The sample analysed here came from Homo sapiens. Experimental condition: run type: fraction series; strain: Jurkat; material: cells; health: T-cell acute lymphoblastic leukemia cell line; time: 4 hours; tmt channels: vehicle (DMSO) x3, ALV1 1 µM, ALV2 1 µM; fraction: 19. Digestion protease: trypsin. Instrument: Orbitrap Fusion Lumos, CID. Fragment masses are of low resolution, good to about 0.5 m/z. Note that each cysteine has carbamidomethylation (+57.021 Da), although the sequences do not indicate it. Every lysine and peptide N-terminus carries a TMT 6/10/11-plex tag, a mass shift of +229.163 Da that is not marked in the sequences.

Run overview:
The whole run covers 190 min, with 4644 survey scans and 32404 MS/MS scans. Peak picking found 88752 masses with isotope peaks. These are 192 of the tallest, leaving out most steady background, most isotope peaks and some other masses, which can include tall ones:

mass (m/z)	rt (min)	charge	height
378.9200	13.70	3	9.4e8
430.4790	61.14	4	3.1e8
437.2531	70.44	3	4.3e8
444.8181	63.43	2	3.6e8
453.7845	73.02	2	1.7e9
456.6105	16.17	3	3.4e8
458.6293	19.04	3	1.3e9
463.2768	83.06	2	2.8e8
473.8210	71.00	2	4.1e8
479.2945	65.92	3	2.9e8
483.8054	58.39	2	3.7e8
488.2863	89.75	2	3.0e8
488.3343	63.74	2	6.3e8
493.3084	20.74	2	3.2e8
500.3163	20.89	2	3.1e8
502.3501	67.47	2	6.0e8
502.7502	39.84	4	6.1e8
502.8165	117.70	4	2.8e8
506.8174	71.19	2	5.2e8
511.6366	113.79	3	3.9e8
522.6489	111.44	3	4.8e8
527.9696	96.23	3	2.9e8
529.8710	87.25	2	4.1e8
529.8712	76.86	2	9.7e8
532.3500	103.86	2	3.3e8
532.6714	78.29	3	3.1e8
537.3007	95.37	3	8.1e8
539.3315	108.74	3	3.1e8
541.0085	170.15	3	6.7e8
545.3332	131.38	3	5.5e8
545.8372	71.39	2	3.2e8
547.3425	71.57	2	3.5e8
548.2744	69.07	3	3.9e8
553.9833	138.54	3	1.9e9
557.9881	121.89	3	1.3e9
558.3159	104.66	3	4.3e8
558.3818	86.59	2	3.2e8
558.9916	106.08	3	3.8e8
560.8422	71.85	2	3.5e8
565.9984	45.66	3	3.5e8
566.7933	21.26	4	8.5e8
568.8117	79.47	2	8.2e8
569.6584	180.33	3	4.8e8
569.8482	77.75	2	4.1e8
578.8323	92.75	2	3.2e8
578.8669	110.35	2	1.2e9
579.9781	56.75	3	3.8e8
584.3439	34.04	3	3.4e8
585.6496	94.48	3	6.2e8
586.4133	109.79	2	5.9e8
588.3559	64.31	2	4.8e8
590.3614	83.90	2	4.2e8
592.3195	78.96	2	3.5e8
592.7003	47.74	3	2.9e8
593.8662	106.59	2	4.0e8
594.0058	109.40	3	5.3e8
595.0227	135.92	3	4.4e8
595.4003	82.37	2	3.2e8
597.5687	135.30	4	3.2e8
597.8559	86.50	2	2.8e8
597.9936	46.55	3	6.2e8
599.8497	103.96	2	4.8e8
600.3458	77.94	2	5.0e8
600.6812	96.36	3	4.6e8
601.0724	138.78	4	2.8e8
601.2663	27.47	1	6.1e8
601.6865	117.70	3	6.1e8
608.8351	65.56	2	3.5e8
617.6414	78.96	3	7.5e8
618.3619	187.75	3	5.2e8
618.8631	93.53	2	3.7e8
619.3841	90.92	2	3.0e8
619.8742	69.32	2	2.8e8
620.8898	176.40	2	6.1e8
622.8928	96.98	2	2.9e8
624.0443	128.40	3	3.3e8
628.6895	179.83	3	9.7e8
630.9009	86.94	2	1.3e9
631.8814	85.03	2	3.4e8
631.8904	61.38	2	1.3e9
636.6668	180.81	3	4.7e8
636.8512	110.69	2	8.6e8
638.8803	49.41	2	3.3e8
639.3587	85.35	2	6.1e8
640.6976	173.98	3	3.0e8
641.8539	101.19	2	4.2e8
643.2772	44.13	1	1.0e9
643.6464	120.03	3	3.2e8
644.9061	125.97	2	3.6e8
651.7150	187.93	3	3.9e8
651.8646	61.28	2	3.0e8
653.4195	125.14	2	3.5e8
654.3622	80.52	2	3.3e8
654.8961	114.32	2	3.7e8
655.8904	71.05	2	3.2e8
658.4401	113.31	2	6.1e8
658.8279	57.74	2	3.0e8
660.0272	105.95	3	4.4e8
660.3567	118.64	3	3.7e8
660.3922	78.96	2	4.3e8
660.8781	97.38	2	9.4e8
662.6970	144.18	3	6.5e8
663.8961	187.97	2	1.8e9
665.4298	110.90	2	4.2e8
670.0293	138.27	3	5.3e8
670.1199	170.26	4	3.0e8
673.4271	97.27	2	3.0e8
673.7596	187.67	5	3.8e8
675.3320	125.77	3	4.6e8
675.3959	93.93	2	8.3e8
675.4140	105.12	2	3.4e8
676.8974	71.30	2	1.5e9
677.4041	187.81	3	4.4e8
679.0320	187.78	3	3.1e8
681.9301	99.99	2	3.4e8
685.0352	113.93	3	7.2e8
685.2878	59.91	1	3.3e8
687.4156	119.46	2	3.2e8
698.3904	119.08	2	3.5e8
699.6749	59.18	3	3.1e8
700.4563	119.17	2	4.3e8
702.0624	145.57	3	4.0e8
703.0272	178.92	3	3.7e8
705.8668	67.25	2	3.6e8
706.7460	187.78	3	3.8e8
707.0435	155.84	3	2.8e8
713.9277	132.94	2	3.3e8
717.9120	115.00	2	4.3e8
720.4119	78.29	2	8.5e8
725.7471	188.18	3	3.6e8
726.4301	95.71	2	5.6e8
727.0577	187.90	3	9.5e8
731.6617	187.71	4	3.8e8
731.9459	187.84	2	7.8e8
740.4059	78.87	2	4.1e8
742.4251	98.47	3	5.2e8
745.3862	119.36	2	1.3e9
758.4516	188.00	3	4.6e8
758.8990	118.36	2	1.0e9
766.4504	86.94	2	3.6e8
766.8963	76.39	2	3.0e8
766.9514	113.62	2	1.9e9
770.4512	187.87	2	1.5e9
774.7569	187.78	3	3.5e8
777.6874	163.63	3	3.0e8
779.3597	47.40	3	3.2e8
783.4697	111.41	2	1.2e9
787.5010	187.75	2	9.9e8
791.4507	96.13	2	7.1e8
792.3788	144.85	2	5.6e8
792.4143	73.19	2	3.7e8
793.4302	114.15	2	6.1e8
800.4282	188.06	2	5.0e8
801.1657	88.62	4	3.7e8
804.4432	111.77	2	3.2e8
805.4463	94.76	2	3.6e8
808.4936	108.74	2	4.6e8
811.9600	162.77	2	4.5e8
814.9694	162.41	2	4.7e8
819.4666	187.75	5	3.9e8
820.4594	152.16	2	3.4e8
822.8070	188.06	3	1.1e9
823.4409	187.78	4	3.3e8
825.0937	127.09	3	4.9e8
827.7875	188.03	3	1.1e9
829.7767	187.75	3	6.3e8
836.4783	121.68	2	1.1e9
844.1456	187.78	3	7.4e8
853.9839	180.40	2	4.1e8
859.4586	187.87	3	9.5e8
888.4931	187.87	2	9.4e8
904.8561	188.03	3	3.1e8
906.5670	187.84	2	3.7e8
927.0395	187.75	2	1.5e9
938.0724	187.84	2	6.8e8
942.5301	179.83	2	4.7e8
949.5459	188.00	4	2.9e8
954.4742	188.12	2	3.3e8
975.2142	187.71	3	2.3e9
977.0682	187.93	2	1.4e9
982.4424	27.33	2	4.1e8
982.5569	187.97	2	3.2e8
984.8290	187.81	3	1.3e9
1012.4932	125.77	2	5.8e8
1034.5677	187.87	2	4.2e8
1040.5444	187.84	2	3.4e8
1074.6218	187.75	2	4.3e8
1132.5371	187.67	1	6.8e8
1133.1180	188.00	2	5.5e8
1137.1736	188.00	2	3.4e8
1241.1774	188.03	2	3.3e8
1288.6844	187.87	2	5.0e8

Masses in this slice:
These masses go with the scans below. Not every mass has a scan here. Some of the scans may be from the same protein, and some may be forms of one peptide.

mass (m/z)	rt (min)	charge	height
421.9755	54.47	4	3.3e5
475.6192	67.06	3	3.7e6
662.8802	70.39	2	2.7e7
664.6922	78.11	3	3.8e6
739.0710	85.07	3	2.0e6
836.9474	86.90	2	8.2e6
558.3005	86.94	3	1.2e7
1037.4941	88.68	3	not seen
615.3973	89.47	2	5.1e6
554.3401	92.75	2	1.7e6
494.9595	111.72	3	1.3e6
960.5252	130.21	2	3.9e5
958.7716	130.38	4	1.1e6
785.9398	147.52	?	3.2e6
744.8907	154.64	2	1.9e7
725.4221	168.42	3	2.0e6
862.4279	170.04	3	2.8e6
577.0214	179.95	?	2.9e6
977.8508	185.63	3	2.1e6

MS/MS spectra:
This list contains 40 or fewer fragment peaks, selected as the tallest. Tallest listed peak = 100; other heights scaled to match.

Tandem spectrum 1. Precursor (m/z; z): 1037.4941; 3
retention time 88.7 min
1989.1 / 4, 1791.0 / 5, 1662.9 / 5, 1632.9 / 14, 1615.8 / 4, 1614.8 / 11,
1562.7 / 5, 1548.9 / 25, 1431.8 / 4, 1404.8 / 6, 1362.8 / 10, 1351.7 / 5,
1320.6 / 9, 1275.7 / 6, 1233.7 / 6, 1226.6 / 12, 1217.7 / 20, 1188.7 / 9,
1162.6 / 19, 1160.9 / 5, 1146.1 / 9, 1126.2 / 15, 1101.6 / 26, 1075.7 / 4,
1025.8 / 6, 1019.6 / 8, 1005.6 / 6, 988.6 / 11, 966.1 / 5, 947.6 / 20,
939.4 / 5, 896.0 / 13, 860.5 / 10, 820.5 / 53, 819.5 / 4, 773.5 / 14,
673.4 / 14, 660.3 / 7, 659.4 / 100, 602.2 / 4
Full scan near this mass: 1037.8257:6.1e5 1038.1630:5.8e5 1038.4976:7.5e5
Peak labels:
  659.4 y5
  660.3 y5 isotope
  673.4 b4
  773.5 y6
  820.5 b5
  860.5 y7
  896.0 b15^2+
  947.6 y8
  966.1 b17-H2O^2+
  988.6 b7
  1005.6 y19^2+
  1075.7 y9
  1101.6 b8
  1126.2 b20^2+
  1146.1 y22^2+
  1162.6 y10
  1188.7 b9
  1217.7 b22-H2O^2+
  1226.6 b22^2+
  1233.7 y11
  1275.7 b10
  1320.6 y12
  1362.8 b11
  1404.8 b25^2+
  1548.9 b13
  1562.7 y14
  1662.9 b14
  1791.0 b15
Likeliest peptide: DEQAFPALSSSSVNQSASQSSNPCVQR (prob. 99%)
From: OTU domain-containing protein 4 (OTUD4, Q01804)

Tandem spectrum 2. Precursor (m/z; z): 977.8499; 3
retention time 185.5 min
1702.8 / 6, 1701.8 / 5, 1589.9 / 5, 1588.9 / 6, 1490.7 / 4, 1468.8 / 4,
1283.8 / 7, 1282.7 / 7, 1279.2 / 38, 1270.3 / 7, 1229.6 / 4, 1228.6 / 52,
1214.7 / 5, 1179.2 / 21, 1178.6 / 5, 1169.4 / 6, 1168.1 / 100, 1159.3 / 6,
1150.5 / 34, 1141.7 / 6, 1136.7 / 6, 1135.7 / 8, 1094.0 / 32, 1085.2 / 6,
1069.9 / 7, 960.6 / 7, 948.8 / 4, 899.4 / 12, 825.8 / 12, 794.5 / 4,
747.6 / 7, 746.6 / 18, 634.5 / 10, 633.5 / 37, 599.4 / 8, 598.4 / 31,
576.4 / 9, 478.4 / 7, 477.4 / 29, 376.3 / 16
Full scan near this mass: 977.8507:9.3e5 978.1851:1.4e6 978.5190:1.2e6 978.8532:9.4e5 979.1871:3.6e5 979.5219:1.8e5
Peak labels: none made
Likeliest peptide: no confident match

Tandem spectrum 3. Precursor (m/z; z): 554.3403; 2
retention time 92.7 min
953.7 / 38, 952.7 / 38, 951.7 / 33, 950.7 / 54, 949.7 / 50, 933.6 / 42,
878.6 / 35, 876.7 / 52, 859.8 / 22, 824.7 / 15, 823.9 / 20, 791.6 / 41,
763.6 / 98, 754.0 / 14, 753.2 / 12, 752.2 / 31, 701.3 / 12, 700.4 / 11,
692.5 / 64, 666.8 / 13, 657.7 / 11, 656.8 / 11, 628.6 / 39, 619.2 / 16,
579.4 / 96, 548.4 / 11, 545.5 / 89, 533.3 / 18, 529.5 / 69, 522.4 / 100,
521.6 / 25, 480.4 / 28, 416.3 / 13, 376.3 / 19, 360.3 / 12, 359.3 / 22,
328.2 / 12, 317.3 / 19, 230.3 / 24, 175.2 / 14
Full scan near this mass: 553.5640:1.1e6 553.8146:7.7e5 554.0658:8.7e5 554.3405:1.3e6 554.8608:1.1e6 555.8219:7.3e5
Peak labels:
  175.2 y1
  317.3 b1
  416.3 y4
  480.4 b2
  529.5 y5
  545.5 p-H2O^2+
  579.4 b3
  628.6 y6
  692.5 b4
  763.6 b5
  791.6 y7
  876.7 b6
  933.6 b7
Likeliest peptide: SYVLALGR (prob. 99%)
From: 2-(3-amino-3-carboxypropyl)histidine synthase subunit 2 (DPH2, Q9BQC3)

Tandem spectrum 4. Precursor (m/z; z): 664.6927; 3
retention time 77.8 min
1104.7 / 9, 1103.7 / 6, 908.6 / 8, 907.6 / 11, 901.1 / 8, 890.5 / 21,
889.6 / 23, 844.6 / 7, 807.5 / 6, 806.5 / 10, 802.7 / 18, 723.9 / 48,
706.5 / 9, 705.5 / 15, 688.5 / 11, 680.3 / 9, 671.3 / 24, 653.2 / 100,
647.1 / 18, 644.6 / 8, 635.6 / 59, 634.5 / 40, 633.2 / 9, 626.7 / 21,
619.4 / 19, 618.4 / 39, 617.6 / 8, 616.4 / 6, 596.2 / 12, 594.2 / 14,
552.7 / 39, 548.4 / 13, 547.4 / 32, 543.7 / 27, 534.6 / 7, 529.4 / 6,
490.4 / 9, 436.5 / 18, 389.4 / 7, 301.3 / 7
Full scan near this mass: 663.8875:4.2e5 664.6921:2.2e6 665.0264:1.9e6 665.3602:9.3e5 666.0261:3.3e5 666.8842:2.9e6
Peak labels:
  301.3 b1
  389.4 y3
  490.4 y4
  529.4 y5-H2O
  534.6 b9-H2O^2+
  543.7 b9^2+ or y11-H2O^2+
  547.4 y5
  548.4 y5 isotope
  552.7 y11^2+
  594.2 b10^2+
  596.2 y12^2+
  616.4 y6-H2O
  618.4 b4
  619.4 b4 isotope
  634.5 y6
  635.6 b11-H2O^2+
  644.6 b11^2+
  680.3 b12^2+
  705.5 y7
  723.9 b13^2+
  802.7 b15^2+
  806.5 y8
  807.5 y8 isotope
  889.6 b7
  907.6 y9
  908.6 y9 isotope
  1103.7 y11
Likeliest peptide: APGYPSSPVTTASGTTLR (prob. 99%)
From: Chromodomain-helicase-DNA-binding protein 8 (CHD8, Q9HCK8)

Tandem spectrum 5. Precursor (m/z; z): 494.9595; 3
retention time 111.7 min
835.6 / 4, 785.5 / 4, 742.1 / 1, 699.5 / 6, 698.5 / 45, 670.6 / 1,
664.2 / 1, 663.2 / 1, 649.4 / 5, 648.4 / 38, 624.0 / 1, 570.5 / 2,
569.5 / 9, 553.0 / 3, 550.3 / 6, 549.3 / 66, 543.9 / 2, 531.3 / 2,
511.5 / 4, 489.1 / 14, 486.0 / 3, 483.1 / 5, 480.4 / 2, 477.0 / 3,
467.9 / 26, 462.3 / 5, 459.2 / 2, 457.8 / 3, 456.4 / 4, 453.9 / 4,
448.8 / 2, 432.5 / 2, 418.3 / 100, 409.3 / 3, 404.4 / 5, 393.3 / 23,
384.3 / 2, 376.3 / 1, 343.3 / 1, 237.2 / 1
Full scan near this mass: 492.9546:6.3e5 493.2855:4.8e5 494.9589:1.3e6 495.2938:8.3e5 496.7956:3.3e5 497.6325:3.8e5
Peak labels:
  384.3 y6-H2O^2+
  393.3 y6^2+
  409.3 b5-H2O^2+
  418.3 b5^2+
  456.4 b2
  457.8 y7^2+
  462.3 y3
  467.9 b6^2+
  489.1 p-H2O^3+
  511.5 b7^2+
  549.3 y4
  550.3 y4 isotope
  553.0 b8-H2O^2+
  569.5 b3
  570.5 b3 isotope
  648.4 y5
  649.4 y5 isotope
  698.5 b4
  699.5 b4 isotope
  785.5 y6
  835.6 b5
Likeliest peptide: IILEHVSTWR (prob. 99%)
From: COMM domain-containing protein 9 (COMMD9, Q9P000)

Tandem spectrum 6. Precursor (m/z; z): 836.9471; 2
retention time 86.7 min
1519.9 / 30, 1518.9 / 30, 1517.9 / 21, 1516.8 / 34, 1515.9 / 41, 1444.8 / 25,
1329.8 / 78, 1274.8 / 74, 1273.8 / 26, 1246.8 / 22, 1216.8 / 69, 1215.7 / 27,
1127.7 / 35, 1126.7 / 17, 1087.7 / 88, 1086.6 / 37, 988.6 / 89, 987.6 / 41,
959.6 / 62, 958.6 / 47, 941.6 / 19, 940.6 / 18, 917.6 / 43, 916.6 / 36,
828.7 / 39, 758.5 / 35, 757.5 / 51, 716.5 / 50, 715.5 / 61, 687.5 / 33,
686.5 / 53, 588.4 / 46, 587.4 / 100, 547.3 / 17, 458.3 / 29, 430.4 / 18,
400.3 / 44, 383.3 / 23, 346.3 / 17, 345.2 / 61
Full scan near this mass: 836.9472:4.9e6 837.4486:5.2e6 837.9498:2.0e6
Peak labels:
  345.2 b1
  383.3 y3-NH3
  400.3 y3
  430.4 a2
  458.3 b2
  547.3 y4
  587.4 b3
  588.4 b3 isotope
  686.5 b4
  715.5 y6
  757.5 b5
  916.6 y8
  940.6 b7-H2O
  941.6 b7-NH3
  958.6 b7
  987.6 y9
  1086.6 y10
  1126.7 b9
  1215.7 y11
  1273.8 b10
Likeliest peptide: DIEVASNPAFPQR (prob. 99%)
From: Probable helicase with zinc finger domain (HELZ, P42694)

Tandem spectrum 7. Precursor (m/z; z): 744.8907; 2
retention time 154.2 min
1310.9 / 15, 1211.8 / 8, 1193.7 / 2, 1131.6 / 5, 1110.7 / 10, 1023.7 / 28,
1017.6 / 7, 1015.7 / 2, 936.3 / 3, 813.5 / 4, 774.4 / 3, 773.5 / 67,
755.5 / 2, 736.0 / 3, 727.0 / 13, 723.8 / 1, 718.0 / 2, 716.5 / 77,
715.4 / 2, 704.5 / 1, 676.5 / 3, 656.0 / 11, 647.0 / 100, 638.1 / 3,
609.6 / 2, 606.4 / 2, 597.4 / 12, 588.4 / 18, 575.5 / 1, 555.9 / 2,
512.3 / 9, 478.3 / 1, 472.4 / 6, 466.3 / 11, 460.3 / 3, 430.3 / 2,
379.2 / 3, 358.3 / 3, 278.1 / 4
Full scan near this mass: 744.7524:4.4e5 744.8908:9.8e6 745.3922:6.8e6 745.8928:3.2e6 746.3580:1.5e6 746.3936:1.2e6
Peak labels:
  278.1 y2
  358.3 b1
  379.2 y3
  466.3 y4
  472.4 b2
  676.5 y6
  716.5 b4
  736.0 p-H2O^2+
  755.5 y7-H2O
  773.5 y7
  774.4 y7 isotope
  813.5 b5
  1017.6 y9
  1023.7 b7
  1110.7 b8
  1131.6 y10
  1193.7 b9-H2O
  1211.8 b9
  1310.9 b10
Likeliest peptide: QNPFPPLSTVC (prob. 99%)
From: PCI domain-containing protein 2 (PCID2, Q5JVF3)

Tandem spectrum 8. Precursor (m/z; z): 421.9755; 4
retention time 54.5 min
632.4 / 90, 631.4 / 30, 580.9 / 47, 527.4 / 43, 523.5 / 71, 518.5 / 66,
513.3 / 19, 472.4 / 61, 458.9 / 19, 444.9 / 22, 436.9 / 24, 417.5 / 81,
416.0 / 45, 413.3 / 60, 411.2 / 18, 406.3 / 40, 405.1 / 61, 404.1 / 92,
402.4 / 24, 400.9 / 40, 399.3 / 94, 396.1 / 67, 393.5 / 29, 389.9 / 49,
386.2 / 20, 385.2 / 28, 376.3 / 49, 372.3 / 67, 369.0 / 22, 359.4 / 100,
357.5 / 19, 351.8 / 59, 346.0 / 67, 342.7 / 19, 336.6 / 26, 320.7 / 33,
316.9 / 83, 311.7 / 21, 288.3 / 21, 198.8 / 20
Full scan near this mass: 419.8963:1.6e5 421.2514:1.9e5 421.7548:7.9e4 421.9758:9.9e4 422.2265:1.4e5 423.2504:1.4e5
Peak labels:
  288.3 y2
  359.4 y3
  385.2 y6^2+
  402.4 b5^2+
  458.9 b6^2+
  472.4 y4
  523.5 y8^2+
  527.4 b7^2+
  580.9 y9^2+
  631.4 y10^2+
  632.4 y5
Likeliest peptide: GHTDYIHCLALR (prob. 99%)
From: THO complex subunit 6 (THOC6, Q86W42)

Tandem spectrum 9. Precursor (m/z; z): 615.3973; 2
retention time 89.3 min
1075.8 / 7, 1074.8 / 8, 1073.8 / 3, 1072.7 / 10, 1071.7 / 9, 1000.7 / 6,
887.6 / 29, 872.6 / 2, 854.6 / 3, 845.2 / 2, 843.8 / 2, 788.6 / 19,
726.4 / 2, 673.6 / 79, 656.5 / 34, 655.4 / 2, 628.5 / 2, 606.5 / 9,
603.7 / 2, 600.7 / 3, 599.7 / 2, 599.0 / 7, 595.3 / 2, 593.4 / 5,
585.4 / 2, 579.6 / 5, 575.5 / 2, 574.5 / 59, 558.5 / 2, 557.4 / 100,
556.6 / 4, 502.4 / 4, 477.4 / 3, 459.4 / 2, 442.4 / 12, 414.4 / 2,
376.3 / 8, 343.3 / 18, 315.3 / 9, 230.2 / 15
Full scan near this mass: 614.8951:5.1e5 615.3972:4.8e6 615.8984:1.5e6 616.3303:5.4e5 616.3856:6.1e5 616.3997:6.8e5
Peak labels:
  315.3 a1
  343.3 b1
  376.3 y1
  414.4 a2
  442.4 b2
  459.4 y2-H2O
  477.4 y2
  556.6 y3-H2O
  557.4 b3
  558.5 b3 isotope
  574.5 y3
  575.5 y3 isotope
  606.5 p-H2O^2+
  628.5 a4
  656.5 b4
  673.6 y4
  788.6 y5
  854.6 b6
  887.6 y6
Likeliest peptide: IVDVPTK (prob. 99%)
From: 2-phosphoxylose phosphatase 1 (PXYLP1, Q8TE99)

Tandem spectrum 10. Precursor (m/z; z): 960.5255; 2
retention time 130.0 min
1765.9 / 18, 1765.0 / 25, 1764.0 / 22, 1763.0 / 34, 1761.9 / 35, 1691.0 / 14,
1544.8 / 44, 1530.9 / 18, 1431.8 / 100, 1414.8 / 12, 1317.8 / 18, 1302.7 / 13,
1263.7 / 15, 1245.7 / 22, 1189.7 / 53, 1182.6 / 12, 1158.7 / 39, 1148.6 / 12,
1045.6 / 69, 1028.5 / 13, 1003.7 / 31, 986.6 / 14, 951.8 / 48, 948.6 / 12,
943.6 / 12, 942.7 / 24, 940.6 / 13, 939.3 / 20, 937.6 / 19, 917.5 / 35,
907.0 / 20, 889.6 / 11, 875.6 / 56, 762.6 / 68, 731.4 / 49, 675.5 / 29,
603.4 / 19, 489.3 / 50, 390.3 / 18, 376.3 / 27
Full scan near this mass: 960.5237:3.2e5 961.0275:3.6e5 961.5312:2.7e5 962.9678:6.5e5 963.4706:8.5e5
Peak labels:
  376.3 y1
  390.3 b1
  489.3 b2
  603.4 b3
  675.5 y4
  731.4 b4
  762.6 y5
  875.6 y6
  889.6 a5
  917.5 b5
  951.8 p-H2O^2+
  986.6 y7-NH3
  1003.7 y7
  1028.5 b6-NH3
  1045.6 b6
  1158.7 b7
  1189.7 y8
  1245.7 b8
  1302.7 b9
  1317.8 y9
  1414.8 y10-NH3 or b10-NH3
  1431.8 y10
  1530.9 y11
  1544.8 b11
Likeliest peptide: CVNQWQLSGELK (prob. 99%)
From: THO complex subunit 6 (THOC6, Q86W42)

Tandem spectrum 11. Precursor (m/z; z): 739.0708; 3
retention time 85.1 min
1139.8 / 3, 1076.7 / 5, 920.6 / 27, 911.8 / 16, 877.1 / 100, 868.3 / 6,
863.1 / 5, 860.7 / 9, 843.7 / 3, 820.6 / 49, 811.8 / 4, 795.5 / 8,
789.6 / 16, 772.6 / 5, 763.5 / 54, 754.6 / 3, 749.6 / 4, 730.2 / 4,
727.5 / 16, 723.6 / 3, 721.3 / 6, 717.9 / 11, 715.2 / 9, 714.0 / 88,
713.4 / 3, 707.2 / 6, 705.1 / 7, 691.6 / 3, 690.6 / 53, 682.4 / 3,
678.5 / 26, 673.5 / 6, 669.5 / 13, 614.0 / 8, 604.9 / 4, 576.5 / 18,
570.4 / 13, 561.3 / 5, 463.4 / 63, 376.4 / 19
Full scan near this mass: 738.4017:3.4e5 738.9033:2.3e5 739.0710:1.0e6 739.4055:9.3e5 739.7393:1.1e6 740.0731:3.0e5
Peak labels:
  376.4 y1
  463.4 y2
  570.4 b8^2+
  576.5 y3
  604.9 b9-H2O^2+
  614.0 b9^2+
  669.5 b10-H2O^2+
  673.5 y4-NH3
  678.5 b10^2+
  682.4 b4
  690.6 y4
  691.6 y4 isotope
  705.1 b11-H2O^2+
  714.0 b11^2+
  754.6 b12-H2O^2+
  763.5 b12^2+
  772.6 y5-NH3
  789.6 y5
  795.5 b5
  820.6 b13^2+
  843.7 y6-NH3
  860.7 y6
  877.1 b14^2+
  911.8 b15-H2O^2+
  920.6 b15^2+
  1076.7 y8
  1139.8 b8
Likeliest peptide: SDHLINTESEAVNLSK (prob. 99%)
From: DNA cross-link repair 1A protein (DCLRE1A, Q6PJP8)

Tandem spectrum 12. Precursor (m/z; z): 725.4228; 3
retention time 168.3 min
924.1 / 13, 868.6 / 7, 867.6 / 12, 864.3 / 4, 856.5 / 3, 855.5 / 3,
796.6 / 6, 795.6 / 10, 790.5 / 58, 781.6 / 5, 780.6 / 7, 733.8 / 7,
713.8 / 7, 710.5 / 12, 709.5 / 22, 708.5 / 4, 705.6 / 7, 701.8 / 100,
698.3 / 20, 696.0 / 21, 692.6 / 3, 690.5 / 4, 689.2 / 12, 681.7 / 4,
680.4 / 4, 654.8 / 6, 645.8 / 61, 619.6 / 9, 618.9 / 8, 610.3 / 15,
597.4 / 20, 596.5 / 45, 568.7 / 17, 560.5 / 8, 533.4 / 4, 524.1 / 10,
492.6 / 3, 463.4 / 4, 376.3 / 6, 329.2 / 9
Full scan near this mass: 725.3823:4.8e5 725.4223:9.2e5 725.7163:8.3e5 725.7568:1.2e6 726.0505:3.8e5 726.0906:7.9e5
Peak labels:
  329.2 y3
  568.7 b10^2+
  596.5 y6
  597.4 y6 isotope
  618.9 b11^2+
  645.8 b12-H2O^2+
  689.2 b13-H2O^2+
  698.3 b13^2+
  709.5 y7
  710.5 y7 isotope
  780.6 y8
  795.6 b6
  796.6 b6 isotope
  867.6 y9
  868.6 y9 isotope
Likeliest peptide: VPGAQLPTAATASALPGLGPR (prob. 90%)
From: Oxysterol-binding protein-related protein 7 (OSBPL7, Q9BZF2)

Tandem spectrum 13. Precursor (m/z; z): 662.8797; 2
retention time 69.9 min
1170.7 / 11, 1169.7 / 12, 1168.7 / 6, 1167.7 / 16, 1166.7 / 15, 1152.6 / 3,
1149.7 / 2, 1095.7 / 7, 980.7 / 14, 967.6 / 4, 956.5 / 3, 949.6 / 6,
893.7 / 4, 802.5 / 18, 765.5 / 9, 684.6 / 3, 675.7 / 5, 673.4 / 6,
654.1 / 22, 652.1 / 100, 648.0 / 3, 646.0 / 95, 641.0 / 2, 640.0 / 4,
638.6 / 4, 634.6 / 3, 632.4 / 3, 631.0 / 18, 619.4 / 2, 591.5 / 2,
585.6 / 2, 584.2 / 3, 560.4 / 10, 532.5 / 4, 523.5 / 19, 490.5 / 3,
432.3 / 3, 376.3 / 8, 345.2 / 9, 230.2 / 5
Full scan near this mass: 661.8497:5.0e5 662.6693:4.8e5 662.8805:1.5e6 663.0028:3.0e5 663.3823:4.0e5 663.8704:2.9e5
Peak labels:
  345.2 b1
  376.3 y1
  432.3 b2
  523.5 y2
  532.5 a3
  560.4 b3
  654.1 p-H2O^2+
  673.4 b4
  765.5 y4
  802.5 b5
  893.7 y5
  949.6 b6
  980.7 y6
Likeliest peptide: DSQLEFK (prob. 99%)
From: Tectonin beta-propeller repeat-containing protein 1 (TECPR1, Q7Z6L1)

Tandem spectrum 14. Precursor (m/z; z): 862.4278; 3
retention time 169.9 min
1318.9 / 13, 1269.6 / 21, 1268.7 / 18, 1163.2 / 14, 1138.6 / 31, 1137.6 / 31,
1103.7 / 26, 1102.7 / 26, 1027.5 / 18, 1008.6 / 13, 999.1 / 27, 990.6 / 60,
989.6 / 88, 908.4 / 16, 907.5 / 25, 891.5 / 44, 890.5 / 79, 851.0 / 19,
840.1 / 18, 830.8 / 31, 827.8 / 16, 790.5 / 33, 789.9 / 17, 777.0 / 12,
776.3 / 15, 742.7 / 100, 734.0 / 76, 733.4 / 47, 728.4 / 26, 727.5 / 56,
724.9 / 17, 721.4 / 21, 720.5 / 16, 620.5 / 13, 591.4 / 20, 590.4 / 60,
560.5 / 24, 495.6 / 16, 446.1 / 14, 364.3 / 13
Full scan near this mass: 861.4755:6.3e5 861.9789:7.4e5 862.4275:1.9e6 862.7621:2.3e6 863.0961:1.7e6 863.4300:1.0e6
Peak labels:
  364.3 y7^2+
  590.4 y6
  591.4 y6 isotope
  620.5 b3
  721.4 b4
  724.9 y13^2+
  727.5 y7
  728.4 y7 isotope
  733.4 b10-H2O^2+
  742.7 b10^2+
  789.9 y14^2+ or b11-H2O^2+
  840.1 y15^2+
  890.5 y8
  891.5 y8 isotope
  907.5 b5
  908.4 b5 isotope
  989.6 y9
  990.6 y9 isotope
  1008.6 b6
  1027.5 b15^2+
  1102.7 y10
  1137.6 b7
  1268.7 b8
Likeliest peptide: EFNTWTEMNTIVYHGSLASR (prob. 99%)
From: Chromodomain-helicase-DNA-binding protein 8 (CHD8, Q9HCK8)

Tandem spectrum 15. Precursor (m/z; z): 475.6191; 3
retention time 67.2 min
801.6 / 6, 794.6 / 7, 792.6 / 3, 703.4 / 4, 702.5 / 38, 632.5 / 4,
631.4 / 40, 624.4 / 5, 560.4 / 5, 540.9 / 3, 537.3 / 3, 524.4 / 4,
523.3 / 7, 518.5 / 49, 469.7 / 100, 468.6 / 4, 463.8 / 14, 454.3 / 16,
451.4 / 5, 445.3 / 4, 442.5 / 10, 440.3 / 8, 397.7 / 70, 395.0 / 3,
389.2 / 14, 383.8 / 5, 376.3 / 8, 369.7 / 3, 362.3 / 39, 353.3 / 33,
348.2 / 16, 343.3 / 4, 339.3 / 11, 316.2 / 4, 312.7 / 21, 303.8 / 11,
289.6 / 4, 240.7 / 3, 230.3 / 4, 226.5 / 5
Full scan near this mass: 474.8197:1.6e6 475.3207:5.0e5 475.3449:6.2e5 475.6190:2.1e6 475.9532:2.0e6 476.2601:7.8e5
Peak labels:
  240.7 b2^2+
  303.8 b4-H2O^2+
  312.7 b4^2+
  316.2 y5^2+
  353.3 b5-H2O^2+
  362.3 b5^2+
  397.7 b6^2+
  454.3 b7^2+
  469.7 p-H2O^3+
  518.5 y4
  537.3 b3
  624.4 b4
  631.4 y5
  632.5 y5 isotope
  702.5 y6
  703.4 y6 isotope
  794.6 b6
  801.6 y7
Likeliest peptide: IHGSVALETLR (prob. 99%)
From: Probable helicase with zinc finger domain (HELZ, P42694)

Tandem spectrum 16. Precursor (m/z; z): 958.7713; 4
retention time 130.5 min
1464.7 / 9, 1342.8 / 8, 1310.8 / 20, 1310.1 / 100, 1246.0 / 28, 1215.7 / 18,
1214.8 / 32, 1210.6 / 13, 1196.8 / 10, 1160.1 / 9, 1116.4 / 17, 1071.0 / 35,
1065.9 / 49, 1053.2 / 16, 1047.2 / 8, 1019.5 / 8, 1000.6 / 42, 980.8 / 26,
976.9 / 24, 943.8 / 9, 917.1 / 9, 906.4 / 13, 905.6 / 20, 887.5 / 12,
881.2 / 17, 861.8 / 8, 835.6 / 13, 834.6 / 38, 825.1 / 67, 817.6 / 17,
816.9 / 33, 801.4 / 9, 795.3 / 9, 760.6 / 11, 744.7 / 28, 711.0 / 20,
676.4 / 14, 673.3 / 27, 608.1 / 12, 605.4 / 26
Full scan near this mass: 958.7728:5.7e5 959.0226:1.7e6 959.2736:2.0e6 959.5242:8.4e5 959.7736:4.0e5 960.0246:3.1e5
Peak labels:
  605.4 y4
  608.1 y11^2+
  676.4 y5
  760.6 b14^2+
  816.9 b15^2+
  834.6 y7
  835.6 y7 isotope
  881.2 b16^2+
  887.5 y8-H2O
  905.6 y8
  906.4 y8 isotope
  980.8 b18^2+
  1065.9 b20^2+
  1116.4 b21^2+
  1196.8 y11-H2O
  1210.6 b23^2+
  1214.8 y11
  1215.7 y11 isotope
  1246.0 b24^2+
  1310.1 b25^2+
  1342.8 y12
  1464.7 b28^2+
Likeliest peptide: APPSSSVTGAHVAQIQAQGITSTAQPLVAGTAN(+0.98)GGK (prob. 85%)
From: Chromodomain-helicase-DNA-binding protein 8 (CHD8, Q9HCK8)

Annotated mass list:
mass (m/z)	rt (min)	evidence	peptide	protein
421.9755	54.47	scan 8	GHTDYIHCLALR	THOC6
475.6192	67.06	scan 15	IHGSVALETLR	HELZ
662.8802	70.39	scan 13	DSQLEFK	TECPR1
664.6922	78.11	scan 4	APGYPSSPVTTASGTTLR	CHD8
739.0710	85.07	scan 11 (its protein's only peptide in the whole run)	SDHLINTESEAVNLSK	DCLRE1A (rests on one peptide)
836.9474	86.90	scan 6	DIEVASNPAFPQR	HELZ
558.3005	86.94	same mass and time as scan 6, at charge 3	DIEVASNPAFPQR	HELZ
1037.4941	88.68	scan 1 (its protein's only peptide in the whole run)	DEQAFPALSSSSVNQSASQSSNPCVQR	OTUD4 (rests on one peptide)
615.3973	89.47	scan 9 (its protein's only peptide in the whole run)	IVDVPTK	PXYLP1 (rests on one peptide)
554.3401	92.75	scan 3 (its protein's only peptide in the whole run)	SYVLALGR	DPH2 (rests on one peptide)
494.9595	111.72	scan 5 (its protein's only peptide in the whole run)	IILEHVSTWR	COMMD9 (rests on one peptide)
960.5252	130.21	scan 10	CVNQWQLSGELK	THOC6
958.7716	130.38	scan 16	APPSSSVTGAHVAQIQAQGITSTAQPLVAGTAN(+0.98)GGK	CHD8
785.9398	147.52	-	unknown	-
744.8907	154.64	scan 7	QNPFPPLSTVC	PCID2
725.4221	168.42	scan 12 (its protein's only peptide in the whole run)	VPGAQLPTAATASALPGLGPR	OSBPL7 (rests on one peptide)
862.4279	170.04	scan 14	EFNTWTEMNTIVYHGSLASR	CHD8
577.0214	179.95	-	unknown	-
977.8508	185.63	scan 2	unknown	-

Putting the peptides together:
- Scans 4, 14 and 16: 3 peptides of Chromodomain-helicase-DNA-binding protein 8 (CHD8, Q9HCK8). These scans cover residues 164-199, 877-896 and 2513-2530 of its 2581 residues.
- Scans 6 and 15: 2 peptides of Probable helicase with zinc finger domain (HELZ, P42694). These scans cover residues 1499-1509 and 1640-1652 of its 1942 residues.
- Scans 8 and 10: 2 peptides of THO complex subunit 6 (THOC6, Q86W42). These scans cover residues 166-177 and 279-290 of its 341 residues.